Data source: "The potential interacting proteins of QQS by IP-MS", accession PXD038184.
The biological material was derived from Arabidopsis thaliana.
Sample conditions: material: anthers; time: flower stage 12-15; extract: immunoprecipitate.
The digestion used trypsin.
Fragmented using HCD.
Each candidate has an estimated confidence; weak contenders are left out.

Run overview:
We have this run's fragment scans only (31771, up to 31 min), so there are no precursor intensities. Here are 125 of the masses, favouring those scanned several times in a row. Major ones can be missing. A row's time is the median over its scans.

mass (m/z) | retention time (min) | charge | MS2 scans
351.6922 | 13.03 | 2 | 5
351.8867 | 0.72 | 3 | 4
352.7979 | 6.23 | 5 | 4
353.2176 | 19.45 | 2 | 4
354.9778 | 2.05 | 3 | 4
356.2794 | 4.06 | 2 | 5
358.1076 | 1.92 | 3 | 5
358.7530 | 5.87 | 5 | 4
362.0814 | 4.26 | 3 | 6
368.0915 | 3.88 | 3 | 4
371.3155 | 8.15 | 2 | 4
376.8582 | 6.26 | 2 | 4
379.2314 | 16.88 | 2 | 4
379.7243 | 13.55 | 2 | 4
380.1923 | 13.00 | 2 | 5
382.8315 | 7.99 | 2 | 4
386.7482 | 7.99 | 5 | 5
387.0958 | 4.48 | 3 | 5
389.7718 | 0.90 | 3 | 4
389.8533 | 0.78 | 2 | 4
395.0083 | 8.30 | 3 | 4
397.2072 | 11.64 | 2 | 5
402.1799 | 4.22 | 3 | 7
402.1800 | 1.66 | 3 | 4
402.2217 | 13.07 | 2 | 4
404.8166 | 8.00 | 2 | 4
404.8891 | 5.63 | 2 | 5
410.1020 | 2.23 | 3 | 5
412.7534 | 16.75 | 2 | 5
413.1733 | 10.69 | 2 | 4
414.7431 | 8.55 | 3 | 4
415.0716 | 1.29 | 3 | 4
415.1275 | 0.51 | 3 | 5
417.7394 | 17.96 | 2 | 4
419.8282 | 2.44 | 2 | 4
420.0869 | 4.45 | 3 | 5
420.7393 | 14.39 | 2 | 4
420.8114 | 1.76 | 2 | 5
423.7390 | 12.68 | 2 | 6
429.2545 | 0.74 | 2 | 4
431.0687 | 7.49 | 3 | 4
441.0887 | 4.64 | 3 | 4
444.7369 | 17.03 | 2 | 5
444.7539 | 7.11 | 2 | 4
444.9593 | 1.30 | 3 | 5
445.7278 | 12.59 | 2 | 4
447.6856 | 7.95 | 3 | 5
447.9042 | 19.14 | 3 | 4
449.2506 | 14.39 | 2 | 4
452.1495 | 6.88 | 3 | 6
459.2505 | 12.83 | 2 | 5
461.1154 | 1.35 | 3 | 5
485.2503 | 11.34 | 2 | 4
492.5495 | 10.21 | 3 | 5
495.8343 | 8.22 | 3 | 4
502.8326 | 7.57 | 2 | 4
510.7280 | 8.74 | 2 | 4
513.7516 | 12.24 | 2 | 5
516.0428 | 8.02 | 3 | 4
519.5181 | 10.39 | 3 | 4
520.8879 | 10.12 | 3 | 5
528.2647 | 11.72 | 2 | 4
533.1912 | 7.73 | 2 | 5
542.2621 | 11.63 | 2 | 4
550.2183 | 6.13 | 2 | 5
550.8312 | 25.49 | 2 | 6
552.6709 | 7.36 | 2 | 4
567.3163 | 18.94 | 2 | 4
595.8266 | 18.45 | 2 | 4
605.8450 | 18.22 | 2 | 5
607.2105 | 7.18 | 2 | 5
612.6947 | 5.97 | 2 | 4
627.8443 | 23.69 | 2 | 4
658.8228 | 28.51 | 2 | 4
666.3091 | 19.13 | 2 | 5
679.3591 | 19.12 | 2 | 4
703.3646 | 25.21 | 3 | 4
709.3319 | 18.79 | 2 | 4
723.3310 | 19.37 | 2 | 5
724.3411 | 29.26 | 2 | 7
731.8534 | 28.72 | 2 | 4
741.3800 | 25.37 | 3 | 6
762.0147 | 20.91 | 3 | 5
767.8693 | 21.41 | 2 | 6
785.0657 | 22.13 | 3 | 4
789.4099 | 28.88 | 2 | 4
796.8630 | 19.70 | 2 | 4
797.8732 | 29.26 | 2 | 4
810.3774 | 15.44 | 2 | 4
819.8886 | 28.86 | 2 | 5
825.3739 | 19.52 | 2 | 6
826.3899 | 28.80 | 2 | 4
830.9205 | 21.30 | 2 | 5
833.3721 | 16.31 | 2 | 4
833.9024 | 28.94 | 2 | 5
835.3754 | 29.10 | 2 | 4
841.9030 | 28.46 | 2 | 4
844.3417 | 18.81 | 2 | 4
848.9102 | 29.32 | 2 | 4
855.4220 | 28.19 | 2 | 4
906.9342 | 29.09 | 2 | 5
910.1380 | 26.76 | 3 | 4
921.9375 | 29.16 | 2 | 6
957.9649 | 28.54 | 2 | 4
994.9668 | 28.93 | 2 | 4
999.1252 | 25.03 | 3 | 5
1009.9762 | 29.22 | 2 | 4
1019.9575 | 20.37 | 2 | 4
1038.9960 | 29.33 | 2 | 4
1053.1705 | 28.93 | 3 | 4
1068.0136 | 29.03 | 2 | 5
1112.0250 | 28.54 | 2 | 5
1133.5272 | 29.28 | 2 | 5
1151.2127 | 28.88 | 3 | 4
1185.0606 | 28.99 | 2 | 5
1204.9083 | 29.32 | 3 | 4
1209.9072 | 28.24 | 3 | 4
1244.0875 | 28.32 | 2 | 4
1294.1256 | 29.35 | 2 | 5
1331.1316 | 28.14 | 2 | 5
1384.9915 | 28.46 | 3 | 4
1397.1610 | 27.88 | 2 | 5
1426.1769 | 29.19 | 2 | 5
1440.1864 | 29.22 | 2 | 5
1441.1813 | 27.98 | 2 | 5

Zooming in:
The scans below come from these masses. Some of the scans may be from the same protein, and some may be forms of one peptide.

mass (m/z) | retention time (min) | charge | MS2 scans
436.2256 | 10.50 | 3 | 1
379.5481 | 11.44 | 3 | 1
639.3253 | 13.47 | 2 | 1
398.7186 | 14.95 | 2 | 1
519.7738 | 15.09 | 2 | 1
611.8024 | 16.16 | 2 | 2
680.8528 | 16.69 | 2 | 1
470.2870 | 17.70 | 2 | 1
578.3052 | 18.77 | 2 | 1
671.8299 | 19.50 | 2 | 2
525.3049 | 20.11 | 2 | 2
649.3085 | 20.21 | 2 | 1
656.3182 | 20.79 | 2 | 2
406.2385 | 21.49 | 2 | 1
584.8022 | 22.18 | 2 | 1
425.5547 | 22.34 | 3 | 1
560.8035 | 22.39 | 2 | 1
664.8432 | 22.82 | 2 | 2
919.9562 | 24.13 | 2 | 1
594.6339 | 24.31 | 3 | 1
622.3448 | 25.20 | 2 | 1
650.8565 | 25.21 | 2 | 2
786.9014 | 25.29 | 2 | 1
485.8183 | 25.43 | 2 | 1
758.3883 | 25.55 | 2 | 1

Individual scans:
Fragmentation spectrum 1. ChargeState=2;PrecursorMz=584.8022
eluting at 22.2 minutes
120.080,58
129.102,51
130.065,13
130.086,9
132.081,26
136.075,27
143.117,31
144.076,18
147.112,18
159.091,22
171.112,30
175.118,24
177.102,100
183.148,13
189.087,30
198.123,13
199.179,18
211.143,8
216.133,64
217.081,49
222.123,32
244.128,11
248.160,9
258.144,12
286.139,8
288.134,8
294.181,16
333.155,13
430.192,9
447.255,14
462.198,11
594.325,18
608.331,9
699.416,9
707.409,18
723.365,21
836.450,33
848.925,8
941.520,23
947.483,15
Marked peaks:
m/z 147.112: y1 +K
m/z 248.160: y2 +T
m/z 447.255: y4 +AQ
m/z 594.325: y5 +F
m/z 707.409: y6 +L
m/z 836.450: y7 +E
m/z 333.155: b2 +(+57.02)-FQ
m/z 462.198: b3 +E
m/z 129.102: y1-H2O
m/z 130.086: y1-NH3
m/z 947.483: y8-NH3
m/z 177.102: a1
m/z 120.080: F immonium
Assignment: (+57.02)-FQELFAQTK [0.75]
Source protein: Clathrin heavy chain 2 (CHC2, Q0WLB5) (or a close relative), if the peptide is right

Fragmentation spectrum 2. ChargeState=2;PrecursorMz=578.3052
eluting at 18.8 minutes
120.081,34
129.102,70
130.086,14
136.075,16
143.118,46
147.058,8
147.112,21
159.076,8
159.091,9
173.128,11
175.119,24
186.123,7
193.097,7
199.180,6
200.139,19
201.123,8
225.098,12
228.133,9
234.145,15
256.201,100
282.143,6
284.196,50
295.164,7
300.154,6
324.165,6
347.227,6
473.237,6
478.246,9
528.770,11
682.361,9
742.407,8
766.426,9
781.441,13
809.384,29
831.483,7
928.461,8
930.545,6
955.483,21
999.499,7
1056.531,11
Marked peaks:
m/z 147.112: y1 +K
m/z 473.237: y3 +YY
m/z 928.461: y7
m/z 999.499: y8 +A
m/z 228.133: b2 +(+57.02)-VA
m/z 130.086: y1-NH3
m/z 324.165: b3-H2O
m/z 129.102: a1
m/z 200.139: a2
m/z 136.075: Y immonium
Assignment: (+57.02)-VANVELYYK [0.40]
Source protein: Clathrin heavy chain 2 (CHC2, Q0WLB5) (or a close relative), if the peptide is right

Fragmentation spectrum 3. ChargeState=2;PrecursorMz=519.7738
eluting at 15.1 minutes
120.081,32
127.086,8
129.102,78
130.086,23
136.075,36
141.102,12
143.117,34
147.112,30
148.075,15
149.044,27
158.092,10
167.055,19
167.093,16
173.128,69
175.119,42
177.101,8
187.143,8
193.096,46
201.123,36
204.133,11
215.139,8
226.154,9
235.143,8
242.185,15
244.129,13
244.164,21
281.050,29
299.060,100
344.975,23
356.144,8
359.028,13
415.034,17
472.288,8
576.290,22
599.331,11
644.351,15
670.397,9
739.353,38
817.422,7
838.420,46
Marked peaks:
m/z 175.119: y1 +R
m/z 576.290: y4 +C(+71.04)QV
m/z 739.353: y5 +Y
m/z 838.420: y6 +V
m/z 201.123: b2 +SI
m/z 158.092: y1-NH3
m/z 173.128: a2
m/z 136.075: Y immonium
Assignment: SIVYC(+71.04)QVR [0.70]
Source protein: Phragmoplastin DRP1A (DRP1A, P42697) (or a close relative), if the peptide is right

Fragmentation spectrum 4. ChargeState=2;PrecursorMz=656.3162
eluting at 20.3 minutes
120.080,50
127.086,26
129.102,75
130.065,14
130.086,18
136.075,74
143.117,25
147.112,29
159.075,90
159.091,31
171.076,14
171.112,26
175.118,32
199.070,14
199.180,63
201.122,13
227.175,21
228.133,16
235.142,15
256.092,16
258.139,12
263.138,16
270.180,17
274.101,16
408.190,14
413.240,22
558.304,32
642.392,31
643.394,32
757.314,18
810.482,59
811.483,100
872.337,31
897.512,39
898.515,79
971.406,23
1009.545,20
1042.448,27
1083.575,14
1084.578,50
Marked peaks:
m/z 147.112: y1 +K
m/z 408.190: y3 +C(+71.04)S
m/z 757.314: y6 +FSD
m/z 872.337: y7 +D
m/z 971.406: y8 +V
m/z 1042.448: y9 +A
m/z 171.112: b2 +IG
m/z 270.180: b3 +V
m/z 129.102: y1-H2O
m/z 130.086: y1-NH3
m/z 143.117: a2
m/z 228.133: internal GVA
m/z 120.080: F immonium
Assignment: IGVAVDFSDC(+71.04)SK [0.75]
Source protein: hypothetical protein (At3g17020, A0A384KJY5), if the peptide is right

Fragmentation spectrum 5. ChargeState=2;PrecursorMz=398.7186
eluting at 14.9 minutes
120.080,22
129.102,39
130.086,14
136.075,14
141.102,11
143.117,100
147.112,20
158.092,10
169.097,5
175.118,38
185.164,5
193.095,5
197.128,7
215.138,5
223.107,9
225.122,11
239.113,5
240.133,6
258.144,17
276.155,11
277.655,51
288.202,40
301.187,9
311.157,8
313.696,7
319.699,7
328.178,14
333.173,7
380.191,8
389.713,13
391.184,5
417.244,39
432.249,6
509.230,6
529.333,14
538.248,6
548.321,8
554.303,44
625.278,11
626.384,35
Marked peaks:
m/z 175.118: y1 +R
m/z 288.202: y2 +L
m/z 417.244: y3 +E
m/z 380.191: b4
m/z 509.230: b5 +E
m/z 158.092: y1-NH3
m/z 389.713: p-H2O(2+)
Assignment: (+57.02)-PPAGELR [0.25]; or LEHGNVK [0.10]
The fragments do not clearly separate these candidates.
Source protein: Serine acetyltransferase 5 (SAT5, Q42538), if the peptide is right

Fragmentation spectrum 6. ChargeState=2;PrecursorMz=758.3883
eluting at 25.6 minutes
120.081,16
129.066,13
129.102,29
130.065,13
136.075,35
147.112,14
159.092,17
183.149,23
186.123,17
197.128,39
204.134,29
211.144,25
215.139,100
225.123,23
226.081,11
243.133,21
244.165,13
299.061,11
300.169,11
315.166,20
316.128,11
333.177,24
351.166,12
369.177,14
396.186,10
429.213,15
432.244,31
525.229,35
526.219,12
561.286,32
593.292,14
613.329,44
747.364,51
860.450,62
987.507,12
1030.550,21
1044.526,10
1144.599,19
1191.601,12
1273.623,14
Marked peaks:
m/z 147.112: y1 +K
m/z 204.134: y2 +G
m/z 333.177: y3 +E
m/z 432.244: y4 +V
m/z 561.286: y5 +E
m/z 747.364: y6 +W
m/z 860.450: y7 +L
m/z 1030.550: y9 +GI
m/z 1144.599: y10 +N
m/z 1273.623: y11 +E
m/z 243.133: b2 +EI
m/z 129.102: y1-H2O
m/z 186.123: y2-H2O
m/z 315.166: y3-H2O
m/z 225.123: b2-H2O
m/z 525.229: b5-H2O
m/z 526.219: b5-NH3
m/z 215.139: a2
m/z 300.169: internal LW
m/z 316.128: internal WE
m/z 429.213: internal LWE
m/z 159.092: W immonium
Assignment: EIENGILWEVEGK [0.99]
Source protein: Translationally-controlled tumor protein 1 (TCTP1, P31265)

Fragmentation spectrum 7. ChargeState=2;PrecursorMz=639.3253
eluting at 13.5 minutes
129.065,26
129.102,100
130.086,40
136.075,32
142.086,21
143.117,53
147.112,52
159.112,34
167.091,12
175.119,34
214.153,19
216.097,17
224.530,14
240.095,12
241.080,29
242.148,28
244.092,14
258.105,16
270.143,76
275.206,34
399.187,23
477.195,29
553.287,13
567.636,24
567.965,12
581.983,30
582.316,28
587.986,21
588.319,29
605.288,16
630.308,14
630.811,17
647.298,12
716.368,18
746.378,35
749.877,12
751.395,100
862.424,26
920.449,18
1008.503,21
Marked peaks:
m/z 147.112: y1 +K
m/z 275.206: y2 +K
m/z 751.395: y6
m/z 1008.503: y8 +EQ
m/z 142.086: b1 +(+27.99)-L
m/z 270.143: b2 +Q
m/z 399.187: b3 +E
m/z 129.102: y1-H2O
m/z 130.086: y1-NH3
m/z 862.424: y7-NH3
m/z 242.148: a2
m/z 630.308: p-H2O(2+)
m/z 630.811: p-NH3(2+)
m/z 240.095: internal QE-H2O
m/z 258.105: internal QE
m/z 477.195: internal PTYD
m/z 605.288: internal PTYDK
m/z 136.075: Y immonium
Assignment: (+27.99)-LQEQPTYDKK [0.90]
Source protein: Translationally-controlled tumor protein 1 (TCTP1, P31265)

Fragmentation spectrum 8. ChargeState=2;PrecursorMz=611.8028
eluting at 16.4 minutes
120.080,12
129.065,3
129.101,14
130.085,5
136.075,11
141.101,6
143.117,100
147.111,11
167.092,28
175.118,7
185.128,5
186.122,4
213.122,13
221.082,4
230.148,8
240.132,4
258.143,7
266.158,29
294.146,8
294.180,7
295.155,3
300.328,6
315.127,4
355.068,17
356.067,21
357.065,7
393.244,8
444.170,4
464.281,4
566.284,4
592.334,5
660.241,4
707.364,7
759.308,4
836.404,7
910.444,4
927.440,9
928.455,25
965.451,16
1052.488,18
Marked peaks:
m/z 147.111: y1 +K
m/z 294.180: y2 +F
m/z 393.244: y3 +V
m/z 464.281: y4 +A
m/z 592.334: y5 +Q
m/z 707.364: y6 +D
m/z 836.404: y7 +E
m/z 965.451: y8 +E
m/z 1052.488: y9 +S
m/z 258.143: b2 +(+57.02)-LS
m/z 759.308: b6
m/z 129.101: y1-H2O
m/z 130.085: y1-NH3
m/z 240.132: b2-H2O
m/z 143.117: a1
m/z 230.148: a2
m/z 315.127: internal DQA
m/z 444.170: internal EDQA
m/z 120.080: F immonium
Assignment: (+57.02)-LSEEDQAVFK [0.85]
Source protein: Translationally-controlled tumor protein 1 (TCTP1, P31265)

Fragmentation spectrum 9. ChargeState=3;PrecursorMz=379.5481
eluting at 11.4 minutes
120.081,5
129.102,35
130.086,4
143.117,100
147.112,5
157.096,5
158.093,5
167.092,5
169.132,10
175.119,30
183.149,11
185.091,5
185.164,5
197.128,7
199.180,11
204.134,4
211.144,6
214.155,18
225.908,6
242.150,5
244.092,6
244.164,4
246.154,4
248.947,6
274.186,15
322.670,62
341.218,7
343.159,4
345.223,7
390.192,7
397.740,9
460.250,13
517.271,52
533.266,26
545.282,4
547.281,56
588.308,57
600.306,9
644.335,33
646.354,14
Marked peaks:
m/z 147.112: y1 +K
m/z 244.164: y2 +P
m/z 341.218: y3 +P
m/z 397.740: y7(2+)
m/z 157.096: b1 +(+57.02)-V
m/z 343.159: b3 +DA
m/z 130.086: y1-NH3
m/z 129.102: a1
Assignment: (+57.02)-VDAPVEKPPK [0.30]; or VD(+57.02)APVEKPPK [0.05]; or KNKTFGDAVR selected as M+1 [0.05]
Source protein: Large ribosomal subunit protein eL6y (RPL6B, Q9C9C6) (or a close relative), if the peptide is right

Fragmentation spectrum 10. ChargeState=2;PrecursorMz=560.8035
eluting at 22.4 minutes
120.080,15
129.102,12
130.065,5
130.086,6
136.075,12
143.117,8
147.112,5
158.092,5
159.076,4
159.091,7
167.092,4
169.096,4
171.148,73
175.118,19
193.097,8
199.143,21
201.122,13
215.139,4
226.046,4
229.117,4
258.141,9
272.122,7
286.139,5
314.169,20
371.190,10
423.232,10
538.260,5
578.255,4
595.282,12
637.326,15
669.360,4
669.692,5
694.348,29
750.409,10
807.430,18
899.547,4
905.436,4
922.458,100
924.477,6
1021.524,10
Marked peaks:
m/z 175.118: y1 +R
m/z 423.232: y3 +TF
m/z 595.282: y4 +D(+57.02)
m/z 694.348: y5 +V
m/z 807.430: y6 +I
m/z 922.458: y7 +D
m/z 1021.524: y8 +V
m/z 199.143: b2 +VV
m/z 314.169: b3 +D
m/z 158.092: y1-NH3
m/z 578.255: y4-NH3
m/z 905.436: y7-NH3
m/z 171.148: a2
m/z 201.122: internal DI-CO
m/z 229.117: internal DI
m/z 272.122: internal VD(+57.02)
m/z 120.080: F immonium
Assignment: VVDIVD(+57.02)TFR [0.60]; or VVD(+57.02)IVDTFR [0.10]
These differ only in where the modification sits.
Source protein: Translationally-controlled tumor protein 1 (TCTP1, P31265), if the peptide is right

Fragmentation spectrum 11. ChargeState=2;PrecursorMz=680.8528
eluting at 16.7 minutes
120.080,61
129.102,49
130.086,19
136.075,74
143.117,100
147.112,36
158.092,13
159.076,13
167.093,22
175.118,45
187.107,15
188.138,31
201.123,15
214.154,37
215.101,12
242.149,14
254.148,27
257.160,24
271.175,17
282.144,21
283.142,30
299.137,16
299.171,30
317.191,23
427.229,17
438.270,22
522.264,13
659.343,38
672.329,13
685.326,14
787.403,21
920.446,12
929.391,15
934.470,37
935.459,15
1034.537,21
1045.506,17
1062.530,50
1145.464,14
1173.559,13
Marked peaks:
m/z 175.118: y1 +R
m/z 317.191: y3 +AA
m/z 659.343: y7
m/z 787.403: y8 +Q
m/z 934.470: y9 +F
m/z 1062.530: y10 +Q
m/z 299.171: b2 +(+57.02)-LQ
m/z 427.229: b3 +Q
m/z 158.092: y1-NH3
m/z 1045.506: y10-NH3
m/z 1173.559: y11-NH3
m/z 282.144: b2-NH3
m/z 685.326: b5-NH3
m/z 143.117: a1
m/z 271.175: a2
m/z 672.329: p-NH3(2+)
m/z 187.107: internal VD-CO
m/z 215.101: internal VD
m/z 120.080: F immonium
Assignment: (+57.02)-LQQFQGAVDAAR [0.65]
Source protein: Clathrin heavy chain 2 (CHC2, Q0WLB5) (or a close relative), if the peptide is right

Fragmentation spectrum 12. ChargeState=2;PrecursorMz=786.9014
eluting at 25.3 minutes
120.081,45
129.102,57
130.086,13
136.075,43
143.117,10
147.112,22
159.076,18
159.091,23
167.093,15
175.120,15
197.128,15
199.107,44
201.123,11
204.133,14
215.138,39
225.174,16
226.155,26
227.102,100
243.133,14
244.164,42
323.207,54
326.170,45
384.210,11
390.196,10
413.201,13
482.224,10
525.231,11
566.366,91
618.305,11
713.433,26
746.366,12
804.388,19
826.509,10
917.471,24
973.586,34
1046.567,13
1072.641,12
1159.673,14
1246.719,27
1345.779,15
Relative to scan 6, the neutral mass is about 57.03 Da heavier. Recurring here: that scan's b2, y1 and y2. Moved by the same mass: scan 6's y3 to 390.196, y5 to 618.305, y6 to 804.388, y7 to 917.471.
Marked peaks:
m/z 147.112: y1 +K
m/z 204.133: y2 +G
m/z 390.196: y3 +E(+57.02)
m/z 618.305: y5 +EV
m/z 804.388: y6 +W
m/z 917.471: y7 +L
m/z 243.133: b2 +EI
m/z 129.102: y1-H2O
m/z 130.086: y1-NH3
m/z 525.231: b5-H2O
m/z 215.138: a2
m/z 159.091: W immonium
Assignment: EIENGILWEVE(+57.02)GK [0.70]
Source protein: Translationally-controlled tumor protein 1 (TCTP1, P31265), if the peptide is right

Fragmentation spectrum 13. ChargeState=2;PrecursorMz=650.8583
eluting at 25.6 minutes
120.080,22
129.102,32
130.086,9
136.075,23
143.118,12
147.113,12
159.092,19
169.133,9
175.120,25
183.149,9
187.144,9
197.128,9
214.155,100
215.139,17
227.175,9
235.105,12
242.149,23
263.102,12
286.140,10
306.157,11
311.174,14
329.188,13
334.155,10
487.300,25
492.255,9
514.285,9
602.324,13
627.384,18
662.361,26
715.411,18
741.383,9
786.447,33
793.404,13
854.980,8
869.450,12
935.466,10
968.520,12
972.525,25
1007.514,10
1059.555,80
Marked peaks:
m/z 175.120: y1 +R
m/z 487.300: y4 +NVV
m/z 602.324: y5 +D
m/z 715.411: y6 +I
m/z 786.447: y7 +A
m/z 972.525: y8 +W
m/z 1059.555: y9 +S
m/z 242.149: b2 +(+57.02)-AL
m/z 329.188: b3 +S
m/z 311.174: b3-H2O
m/z 214.155: a2
m/z 159.092: W immonium
Assignment: (+57.02)-ALSWAIDNVVR [0.35]
Source protein: hypothetical protein (At3g17020, A0A384KJY5), if the peptide is right

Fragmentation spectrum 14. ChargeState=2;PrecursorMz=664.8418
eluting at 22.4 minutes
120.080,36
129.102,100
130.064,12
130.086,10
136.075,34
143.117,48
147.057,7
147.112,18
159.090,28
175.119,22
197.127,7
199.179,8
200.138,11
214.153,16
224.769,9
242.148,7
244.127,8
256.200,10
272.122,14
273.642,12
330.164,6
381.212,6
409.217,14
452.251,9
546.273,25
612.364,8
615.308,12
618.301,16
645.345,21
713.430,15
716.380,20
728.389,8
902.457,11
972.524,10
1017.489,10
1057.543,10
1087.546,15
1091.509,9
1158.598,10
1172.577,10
Marked peaks:
m/z 147.112: y1 +K
m/z 381.212: y3 +YA
m/z 452.251: y4 +A
m/z 615.308: y5 +Y
m/z 728.389: y6 +I
m/z 1057.543: y9 +SEL
m/z 1172.577: y10 +D
m/z 272.122: b2 +(+57.02)-VD
m/z 130.086: y1-NH3
m/z 200.138: y2-H2O
m/z 129.102: a1
m/z 244.127: a2
m/z 330.164: internal SEL
m/z 136.075: Y immonium
Assignment: (+57.02)-VDSELIYAYAK [0.85]
Source protein: Clathrin heavy chain 2 (CHC2, Q0WLB5) (or a close relative)

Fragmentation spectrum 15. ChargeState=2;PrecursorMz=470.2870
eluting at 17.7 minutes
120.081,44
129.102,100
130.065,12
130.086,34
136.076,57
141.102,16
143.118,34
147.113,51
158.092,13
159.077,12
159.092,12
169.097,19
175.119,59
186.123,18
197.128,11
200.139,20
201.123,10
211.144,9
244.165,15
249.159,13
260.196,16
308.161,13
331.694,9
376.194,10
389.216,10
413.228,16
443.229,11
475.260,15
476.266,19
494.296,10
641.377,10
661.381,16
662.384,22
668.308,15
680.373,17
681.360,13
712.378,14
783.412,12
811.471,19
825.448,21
Marked peaks:
m/z 147.113: y1 +K
m/z 260.196: y2 +I
m/z 494.296: y4 +AY
m/z 811.471: y7 +GFI
m/z 186.123: b2 +KG
m/z 680.373: b6
m/z 129.102: y1-H2O
m/z 130.086: y1-NH3
m/z 169.097: b2-NH3
m/z 389.216: internal GFIA
m/z 120.081: F immonium
m/z 136.076: Y immonium
Assignment: KGFIAYIK [0.99]
Source protein: Translationally-controlled tumor protein 1 (TCTP1, P31265)

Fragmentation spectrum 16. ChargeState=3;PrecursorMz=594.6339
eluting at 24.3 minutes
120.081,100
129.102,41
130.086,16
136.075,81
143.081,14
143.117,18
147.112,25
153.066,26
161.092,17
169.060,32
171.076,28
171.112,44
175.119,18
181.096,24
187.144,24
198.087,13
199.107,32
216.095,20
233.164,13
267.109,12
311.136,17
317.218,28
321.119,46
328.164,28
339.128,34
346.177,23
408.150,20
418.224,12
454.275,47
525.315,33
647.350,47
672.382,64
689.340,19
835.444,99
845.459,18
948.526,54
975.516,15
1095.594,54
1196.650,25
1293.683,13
Marked peaks:
m/z 147.112: y1 +K
m/z 317.218: y3 +GL
m/z 454.275: y4 +H
m/z 525.315: y5 +A
m/z 672.382: y6 +F
m/z 835.444: y7 +Y
m/z 418.224: y7(2+)
m/z 948.526: y8 +L
m/z 1095.594: y9 +F
m/z 1196.650: y10 +T
m/z 1293.683: y11 +P
m/z 647.350: y11(2+)
m/z 129.102: y1-H2O
m/z 130.086: y1-NH3
m/z 169.060: b2-H2O
m/z 143.117: internal GL-CO
m/z 171.112: internal GL
m/z 181.096: internal PT-H2O
m/z 198.087: internal TN-H2O
m/z 199.107: internal PT
m/z 216.095: internal TN
m/z 311.136: internal YF
m/z 328.164: internal PTF-H2O
m/z 346.177: internal PTF
m/z 120.081: F immonium
m/z 136.075: Y immonium
Assignment: EGSTNPTFLYFAHGLK [0.99]
Source protein: Translationally-controlled tumor protein 1 (TCTP1, P31265)

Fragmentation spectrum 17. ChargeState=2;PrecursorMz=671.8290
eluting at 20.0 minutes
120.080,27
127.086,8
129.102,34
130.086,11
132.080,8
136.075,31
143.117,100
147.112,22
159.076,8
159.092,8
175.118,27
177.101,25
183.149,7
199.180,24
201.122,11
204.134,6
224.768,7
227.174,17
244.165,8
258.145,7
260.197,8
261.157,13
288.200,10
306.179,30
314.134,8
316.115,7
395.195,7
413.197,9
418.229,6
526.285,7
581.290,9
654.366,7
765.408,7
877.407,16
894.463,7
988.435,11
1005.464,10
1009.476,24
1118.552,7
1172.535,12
Marked peaks:
m/z 147.112: y1 +K
m/z 418.229: y4 +EAA
m/z 581.290: y5 +Y
m/z 765.408: y7 +AL
m/z 1009.476: y9 +DE
m/z 1172.535: y10 +Y
m/z 129.102: y1-H2O
m/z 130.086: y1-NH3
m/z 201.122: y2-NH3
m/z 143.117: a1
m/z 306.179: a2
m/z 316.115: internal DEA
m/z 136.075: Y immonium
Assignment: (+57.02)-LYDEALYEAAK [0.85]
Source protein: Clathrin heavy chain 2 (CHC2, Q0WLB5) (or a close relative)

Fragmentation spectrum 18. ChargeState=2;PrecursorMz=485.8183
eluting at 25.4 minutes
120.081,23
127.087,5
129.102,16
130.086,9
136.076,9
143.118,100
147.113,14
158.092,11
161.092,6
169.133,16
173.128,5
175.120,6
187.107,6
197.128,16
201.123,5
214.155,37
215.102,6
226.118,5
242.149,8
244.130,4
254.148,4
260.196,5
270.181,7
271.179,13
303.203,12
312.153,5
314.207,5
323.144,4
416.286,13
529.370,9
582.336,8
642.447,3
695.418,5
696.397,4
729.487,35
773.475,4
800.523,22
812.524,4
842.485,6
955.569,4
Marked peaks:
m/z 147.113: y1 +K
m/z 303.203: y3 +GV
m/z 416.286: y4 +L
m/z 529.370: y5 +I
m/z 729.487: y7 +SI
m/z 800.523: y8 +A
m/z 242.149: b2 +(+57.02)-LA
m/z 129.102: y1-H2O
m/z 130.086: y1-NH3
m/z 143.118: a1
m/z 214.155: a2
m/z 173.128: internal SI-CO
m/z 201.123: internal SI
m/z 270.181: internal LGV
m/z 314.207: internal SII
Assignment: (+57.02)-LASIILGVK [0.85]
Source protein: Galactokinase (GAL1, Q9SEE5)

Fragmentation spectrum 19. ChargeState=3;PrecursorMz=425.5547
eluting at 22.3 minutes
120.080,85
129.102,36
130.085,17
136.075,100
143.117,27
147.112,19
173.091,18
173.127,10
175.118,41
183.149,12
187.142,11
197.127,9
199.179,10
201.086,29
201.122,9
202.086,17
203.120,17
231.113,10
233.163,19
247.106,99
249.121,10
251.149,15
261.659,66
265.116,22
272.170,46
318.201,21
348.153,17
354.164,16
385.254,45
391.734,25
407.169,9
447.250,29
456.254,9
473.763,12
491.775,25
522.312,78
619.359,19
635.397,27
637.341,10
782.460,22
Marked peaks:
m/z 175.118: y1 +R
m/z 272.170: y2 +P
m/z 385.254: y3 +L
m/z 522.312: y4 +H
m/z 261.659: y4(2+)
m/z 635.397: y5 +L
m/z 318.201: y5(2+)
m/z 782.460: y6 +F
m/z 391.734: y6(2+)
m/z 456.254: y7(2+) +E
m/z 491.775: y8(2+) +A
m/z 447.250: y7-H2O(2+)
m/z 265.116: a2
m/z 173.091: internal AE-CO
m/z 201.086: internal AE
m/z 251.149: internal LH
m/z 348.153: internal AEF
m/z 120.080: F immonium
m/z 136.075: Y immonium
Assignment: EYAEFLHLPR [0.99]
Source protein: Phragmoplastin DRP1A (DRP1A, P42697)

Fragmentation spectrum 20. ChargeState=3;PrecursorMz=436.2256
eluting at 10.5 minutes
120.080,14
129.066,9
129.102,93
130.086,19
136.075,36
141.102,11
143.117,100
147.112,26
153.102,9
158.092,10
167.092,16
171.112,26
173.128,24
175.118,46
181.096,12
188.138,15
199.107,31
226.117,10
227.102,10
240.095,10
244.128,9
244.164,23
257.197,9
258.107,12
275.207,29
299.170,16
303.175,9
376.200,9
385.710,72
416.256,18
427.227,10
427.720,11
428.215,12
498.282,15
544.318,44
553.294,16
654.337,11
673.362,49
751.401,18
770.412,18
Against scan 7, this peptide measures about 29.02 Da heavier. Recurring here: scan 7's y1, y2 and y6. Shifted by that mass: that scan's b2 to 299.170, b3 to 428.215.
Marked peaks:
m/z 147.112: y1 +K
m/z 275.207: y2 +K
m/z 553.294: y4 +YD
m/z 654.337: y5 +T
m/z 751.401: y6 +P
m/z 376.200: y6(2+)
m/z 171.112: b1 +(+57.02)-L
m/z 299.170: b2 +Q
m/z 428.215: b3 +E
m/z 129.102: y1-H2O
m/z 130.086: y1-NH3
m/z 257.197: y2-H2O
m/z 143.117: a1
m/z 136.075: Y immonium
Assignment: (+57.02)-LQEQPTYDKK [0.90]
Source protein: Translationally-controlled tumor protein 1 (TCTP1, P31265)

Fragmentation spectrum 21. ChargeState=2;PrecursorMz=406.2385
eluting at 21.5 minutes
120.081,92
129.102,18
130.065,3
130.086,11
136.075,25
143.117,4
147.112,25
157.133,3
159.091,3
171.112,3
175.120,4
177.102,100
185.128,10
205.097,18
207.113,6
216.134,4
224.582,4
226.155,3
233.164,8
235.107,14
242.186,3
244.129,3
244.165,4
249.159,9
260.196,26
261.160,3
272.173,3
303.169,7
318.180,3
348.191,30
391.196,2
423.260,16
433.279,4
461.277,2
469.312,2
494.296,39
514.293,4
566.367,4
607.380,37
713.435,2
Compared with scan 15, this peptide measures about 128.10 Da lighter. Recurring here: scan 15's y1, y2 and y4.
Marked peaks:
m/z 147.112: y1 +K
m/z 260.196: y2 +I
m/z 423.260: y3 +Y
m/z 494.296: y4 +A
m/z 607.380: y5 +I
m/z 205.097: b2 +GF
m/z 318.180: b3 +I
m/z 129.102: y1-H2O
m/z 130.086: y1-NH3
m/z 242.186: y2-H2O
m/z 177.102: a2
m/z 157.133: internal IA-CO
m/z 185.128: internal IA
m/z 207.113: internal AY-CO
m/z 233.164: internal FI-CO
m/z 235.107: internal AY
m/z 261.160: internal FI
m/z 348.191: internal IAY
m/z 461.277: internal IAYI
m/z 120.081: F immonium
m/z 136.075: Y immonium
Assignment: GFIAYIK [0.95]
Source protein: Translationally-controlled tumor protein 1 (TCTP1, P31265)

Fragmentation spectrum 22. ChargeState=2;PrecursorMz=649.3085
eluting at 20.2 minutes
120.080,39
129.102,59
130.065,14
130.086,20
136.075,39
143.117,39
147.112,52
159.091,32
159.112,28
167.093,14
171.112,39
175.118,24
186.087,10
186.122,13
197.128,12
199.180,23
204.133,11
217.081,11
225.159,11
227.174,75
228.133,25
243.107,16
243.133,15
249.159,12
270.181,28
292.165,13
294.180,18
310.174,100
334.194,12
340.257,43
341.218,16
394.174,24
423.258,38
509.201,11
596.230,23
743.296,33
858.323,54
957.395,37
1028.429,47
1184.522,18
Marked peaks:
m/z 147.112: y1 +K
m/z 394.174: y3 +C(+57.02)S
m/z 509.201: y4 +D
m/z 596.230: y5 +S
m/z 743.296: y6 +F
m/z 858.323: y7 +D
m/z 957.395: y8 +V
m/z 1028.429: y9 +A
m/z 1184.522: y11 +GV
m/z 171.112: b2 +IG
m/z 270.181: b3 +V
m/z 341.218: b4 +A
m/z 129.102: y1-H2O
m/z 130.086: y1-NH3
m/z 143.117: a2
m/z 228.133: internal GVA
m/z 120.080: F immonium
Assignment: IGVAVDFSDC(+57.02)SK [0.99]
Source protein: hypothetical protein (At3g17020, A0A384KJY5)

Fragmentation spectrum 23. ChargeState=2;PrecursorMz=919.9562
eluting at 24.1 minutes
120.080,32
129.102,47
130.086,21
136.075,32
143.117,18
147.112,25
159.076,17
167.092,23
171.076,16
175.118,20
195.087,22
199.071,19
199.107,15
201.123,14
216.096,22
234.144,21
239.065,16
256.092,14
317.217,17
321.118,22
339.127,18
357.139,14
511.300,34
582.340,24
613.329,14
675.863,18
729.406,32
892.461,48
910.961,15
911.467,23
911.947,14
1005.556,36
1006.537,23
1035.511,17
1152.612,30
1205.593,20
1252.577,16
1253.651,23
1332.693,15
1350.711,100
Relative to scan 16, this peptide measures about 57.02 Da heavier. Recurring here: scan 16's y1 and y3. Moved by the same mass: scan 16's y4 to 511.300, y5 to 582.340, y6 to 729.406, y7 to 892.461, y8 to 1005.556.
Marked peaks:
m/z 147.112: y1 +K
m/z 317.217: y3 +GL
m/z 511.300: y4 +H(+57.02)
m/z 582.340: y5 +A
m/z 729.406: y6 +F
m/z 892.461: y7 +Y
m/z 1005.556: y8 +L
m/z 1152.612: y9 +F
m/z 1253.651: y10 +T
m/z 1350.711: y11 +P
m/z 675.863: y11(2+)
m/z 129.102: y1-H2O
m/z 130.086: y1-NH3
m/z 1332.693: y11-H2O
m/z 256.092: b3-H2O
m/z 357.139: b4-H2O
m/z 159.076: a2
m/z 910.961: p-H2O(2+)
m/z 199.107: internal PT
m/z 216.096: internal TN
m/z 120.080: F immonium
m/z 136.075: Y immonium
m/z 911.467: p-H2O(2+) isotope
Assignment: EGSTNPTFLYFAH(+57.02)GLK [0.75]
Source protein: Translationally-controlled tumor protein 1 (TCTP1, P31265), if the peptide is right

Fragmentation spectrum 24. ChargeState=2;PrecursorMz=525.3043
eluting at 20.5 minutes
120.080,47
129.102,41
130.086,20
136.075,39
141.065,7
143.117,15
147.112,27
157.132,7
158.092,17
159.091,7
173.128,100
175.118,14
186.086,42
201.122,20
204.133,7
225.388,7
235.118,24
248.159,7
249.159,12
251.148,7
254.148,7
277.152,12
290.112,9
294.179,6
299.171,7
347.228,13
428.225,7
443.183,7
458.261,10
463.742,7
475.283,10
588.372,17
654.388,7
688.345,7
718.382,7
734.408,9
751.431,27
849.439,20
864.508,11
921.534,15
Marked peaks:
m/z 147.112: y1 +K
m/z 347.228: y3 +SL
m/z 475.283: y4 +Q
m/z 588.372: y5 +I
m/z 751.431: y6 +Y
m/z 864.508: y7 +L
m/z 921.534: y8 +G
m/z 186.086: b2 +(+57.02)-AG
m/z 299.171: b3 +L
m/z 129.102: y1-H2O
m/z 130.086: y1-NH3
m/z 458.261: y4-NH3
m/z 734.408: y6-NH3
m/z 158.092: a2
m/z 136.075: Y immonium
Assignment: (+57.02)-AGLYIQSLK [0.85]
Source protein: Clathrin heavy chain 2 (CHC2, Q0WLB5) (or a close relative)

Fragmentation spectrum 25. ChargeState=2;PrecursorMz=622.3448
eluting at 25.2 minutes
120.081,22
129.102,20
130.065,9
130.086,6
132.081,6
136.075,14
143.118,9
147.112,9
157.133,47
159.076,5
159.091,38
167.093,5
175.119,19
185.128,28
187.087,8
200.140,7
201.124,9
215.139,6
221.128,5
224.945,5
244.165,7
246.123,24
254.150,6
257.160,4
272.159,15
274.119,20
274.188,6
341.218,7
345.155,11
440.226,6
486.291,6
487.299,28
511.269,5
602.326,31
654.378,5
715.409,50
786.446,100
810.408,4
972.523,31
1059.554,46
Marked peaks:
m/z 175.119: y1 +R
m/z 274.188: y2 +V
m/z 487.299: y4 +NV
m/z 602.326: y5 +D
m/z 715.409: y6 +I
m/z 786.446: y7 +A
m/z 972.523: y8 +W
m/z 1059.554: y9 +S
m/z 185.128: b2 +AL
m/z 272.159: b3 +S
m/z 257.160: y2-NH3
m/z 254.150: b3-H2O
m/z 440.226: b4-H2O
m/z 511.269: b5-H2O
m/z 157.133: a2
m/z 244.165: a3
m/z 201.124: internal LS
m/z 246.123: internal SW-CO
m/z 274.119: internal SW
m/z 345.155: internal SWA
m/z 159.091: W immonium
Assignment: ALSWAIDNVVR [0.99]
Source protein: hypothetical protein (At3g17020, A0A384KJY5)

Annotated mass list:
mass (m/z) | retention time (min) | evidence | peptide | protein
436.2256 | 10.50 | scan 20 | (+57.02)-LQEQPTYDKK | TCTP1
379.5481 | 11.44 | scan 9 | (+57.02)-VDAPVEKPPK (only a guess) | RPL6B (or a close relative), if the peptide is right
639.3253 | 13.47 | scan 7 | (+27.99)-LQEQPTYDKK | TCTP1
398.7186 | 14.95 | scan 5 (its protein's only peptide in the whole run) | (+57.02)-PPAGELR (only a guess) | SAT5, if the peptide is right (rests on one peptide)
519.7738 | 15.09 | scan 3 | SIVYC(+71.04)QVR (uncertain) | DRP1A (or a close relative), if the peptide is right
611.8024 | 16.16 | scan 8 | (+57.02)-LSEEDQAVFK | TCTP1
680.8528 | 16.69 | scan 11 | (+57.02)-LQQFQGAVDAAR (uncertain) | CHC2 (or a close relative), if the peptide is right
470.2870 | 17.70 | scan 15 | KGFIAYIK | TCTP1
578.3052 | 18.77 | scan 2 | (+57.02)-VANVELYYK (only a guess) | CHC2 (or a close relative), if the peptide is right
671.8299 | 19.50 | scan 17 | (+57.02)-LYDEALYEAAK | CHC2 (or a close relative)
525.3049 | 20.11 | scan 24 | (+57.02)-AGLYIQSLK | CHC2 (or a close relative)
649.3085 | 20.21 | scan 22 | IGVAVDFSDC(+57.02)SK | hypothetical protein (A0A384KJY5)
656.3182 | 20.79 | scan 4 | IGVAVDFSDC(+71.04)SK (uncertain) | hypothetical protein (A0A384KJY5), if the peptide is right
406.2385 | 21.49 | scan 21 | GFIAYIK | TCTP1
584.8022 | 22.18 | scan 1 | (+57.02)-FQELFAQTK (uncertain) | CHC2 (or a close relative), if the peptide is right
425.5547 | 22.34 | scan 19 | EYAEFLHLPR | DRP1A
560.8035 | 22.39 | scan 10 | VVDIVD(+57.02)TFR (uncertain) | TCTP1, if the peptide is right
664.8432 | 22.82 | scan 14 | (+57.02)-VDSELIYAYAK | CHC2 (or a close relative)
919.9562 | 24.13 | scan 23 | EGSTNPTFLYFAH(+57.02)GLK (uncertain) | TCTP1, if the peptide is right
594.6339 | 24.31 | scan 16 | EGSTNPTFLYFAHGLK | TCTP1
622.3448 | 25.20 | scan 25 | ALSWAIDNVVR | hypothetical protein (A0A384KJY5)
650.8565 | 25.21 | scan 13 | (+57.02)-ALSWAIDNVVR (only a guess) | hypothetical protein (A0A384KJY5), if the peptide is right
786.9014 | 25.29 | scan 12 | EIENGILWEVE(+57.02)GK (uncertain) | TCTP1, if the peptide is right
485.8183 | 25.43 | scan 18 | (+57.02)-LASIILGVK | GAL1
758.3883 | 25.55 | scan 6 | EIENGILWEVEGK | TCTP1

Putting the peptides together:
- Scans 6, 7, 8, 15, 16, 20 and 21: 6 peptides of Translationally-controlled tumor protein 1 (TCTP1, P31265). These scans cover residues 22-34, 76-92, 102-111 and 149-164 of its 168 residues. Scans 10, 12 and 23 may belong here too.
- Scans 14, 17 and 24: 3 peptides of Clathrin heavy chain 2 (CHC2, Q0WLB5). These scans cover residues 634-642, 1183-1193 and 1219-1229 of its 1703 residues. Each could also come from a close relative. Scans 1, 2 and 11 may belong here too.
- Scans 22 and 25: 2 peptides of hypothetical protein (At3g17020, A0A384KJY5). These scans cover residues 9-20 and 22-32 of its 163 residues. Scans 4 and 13 may belong here too.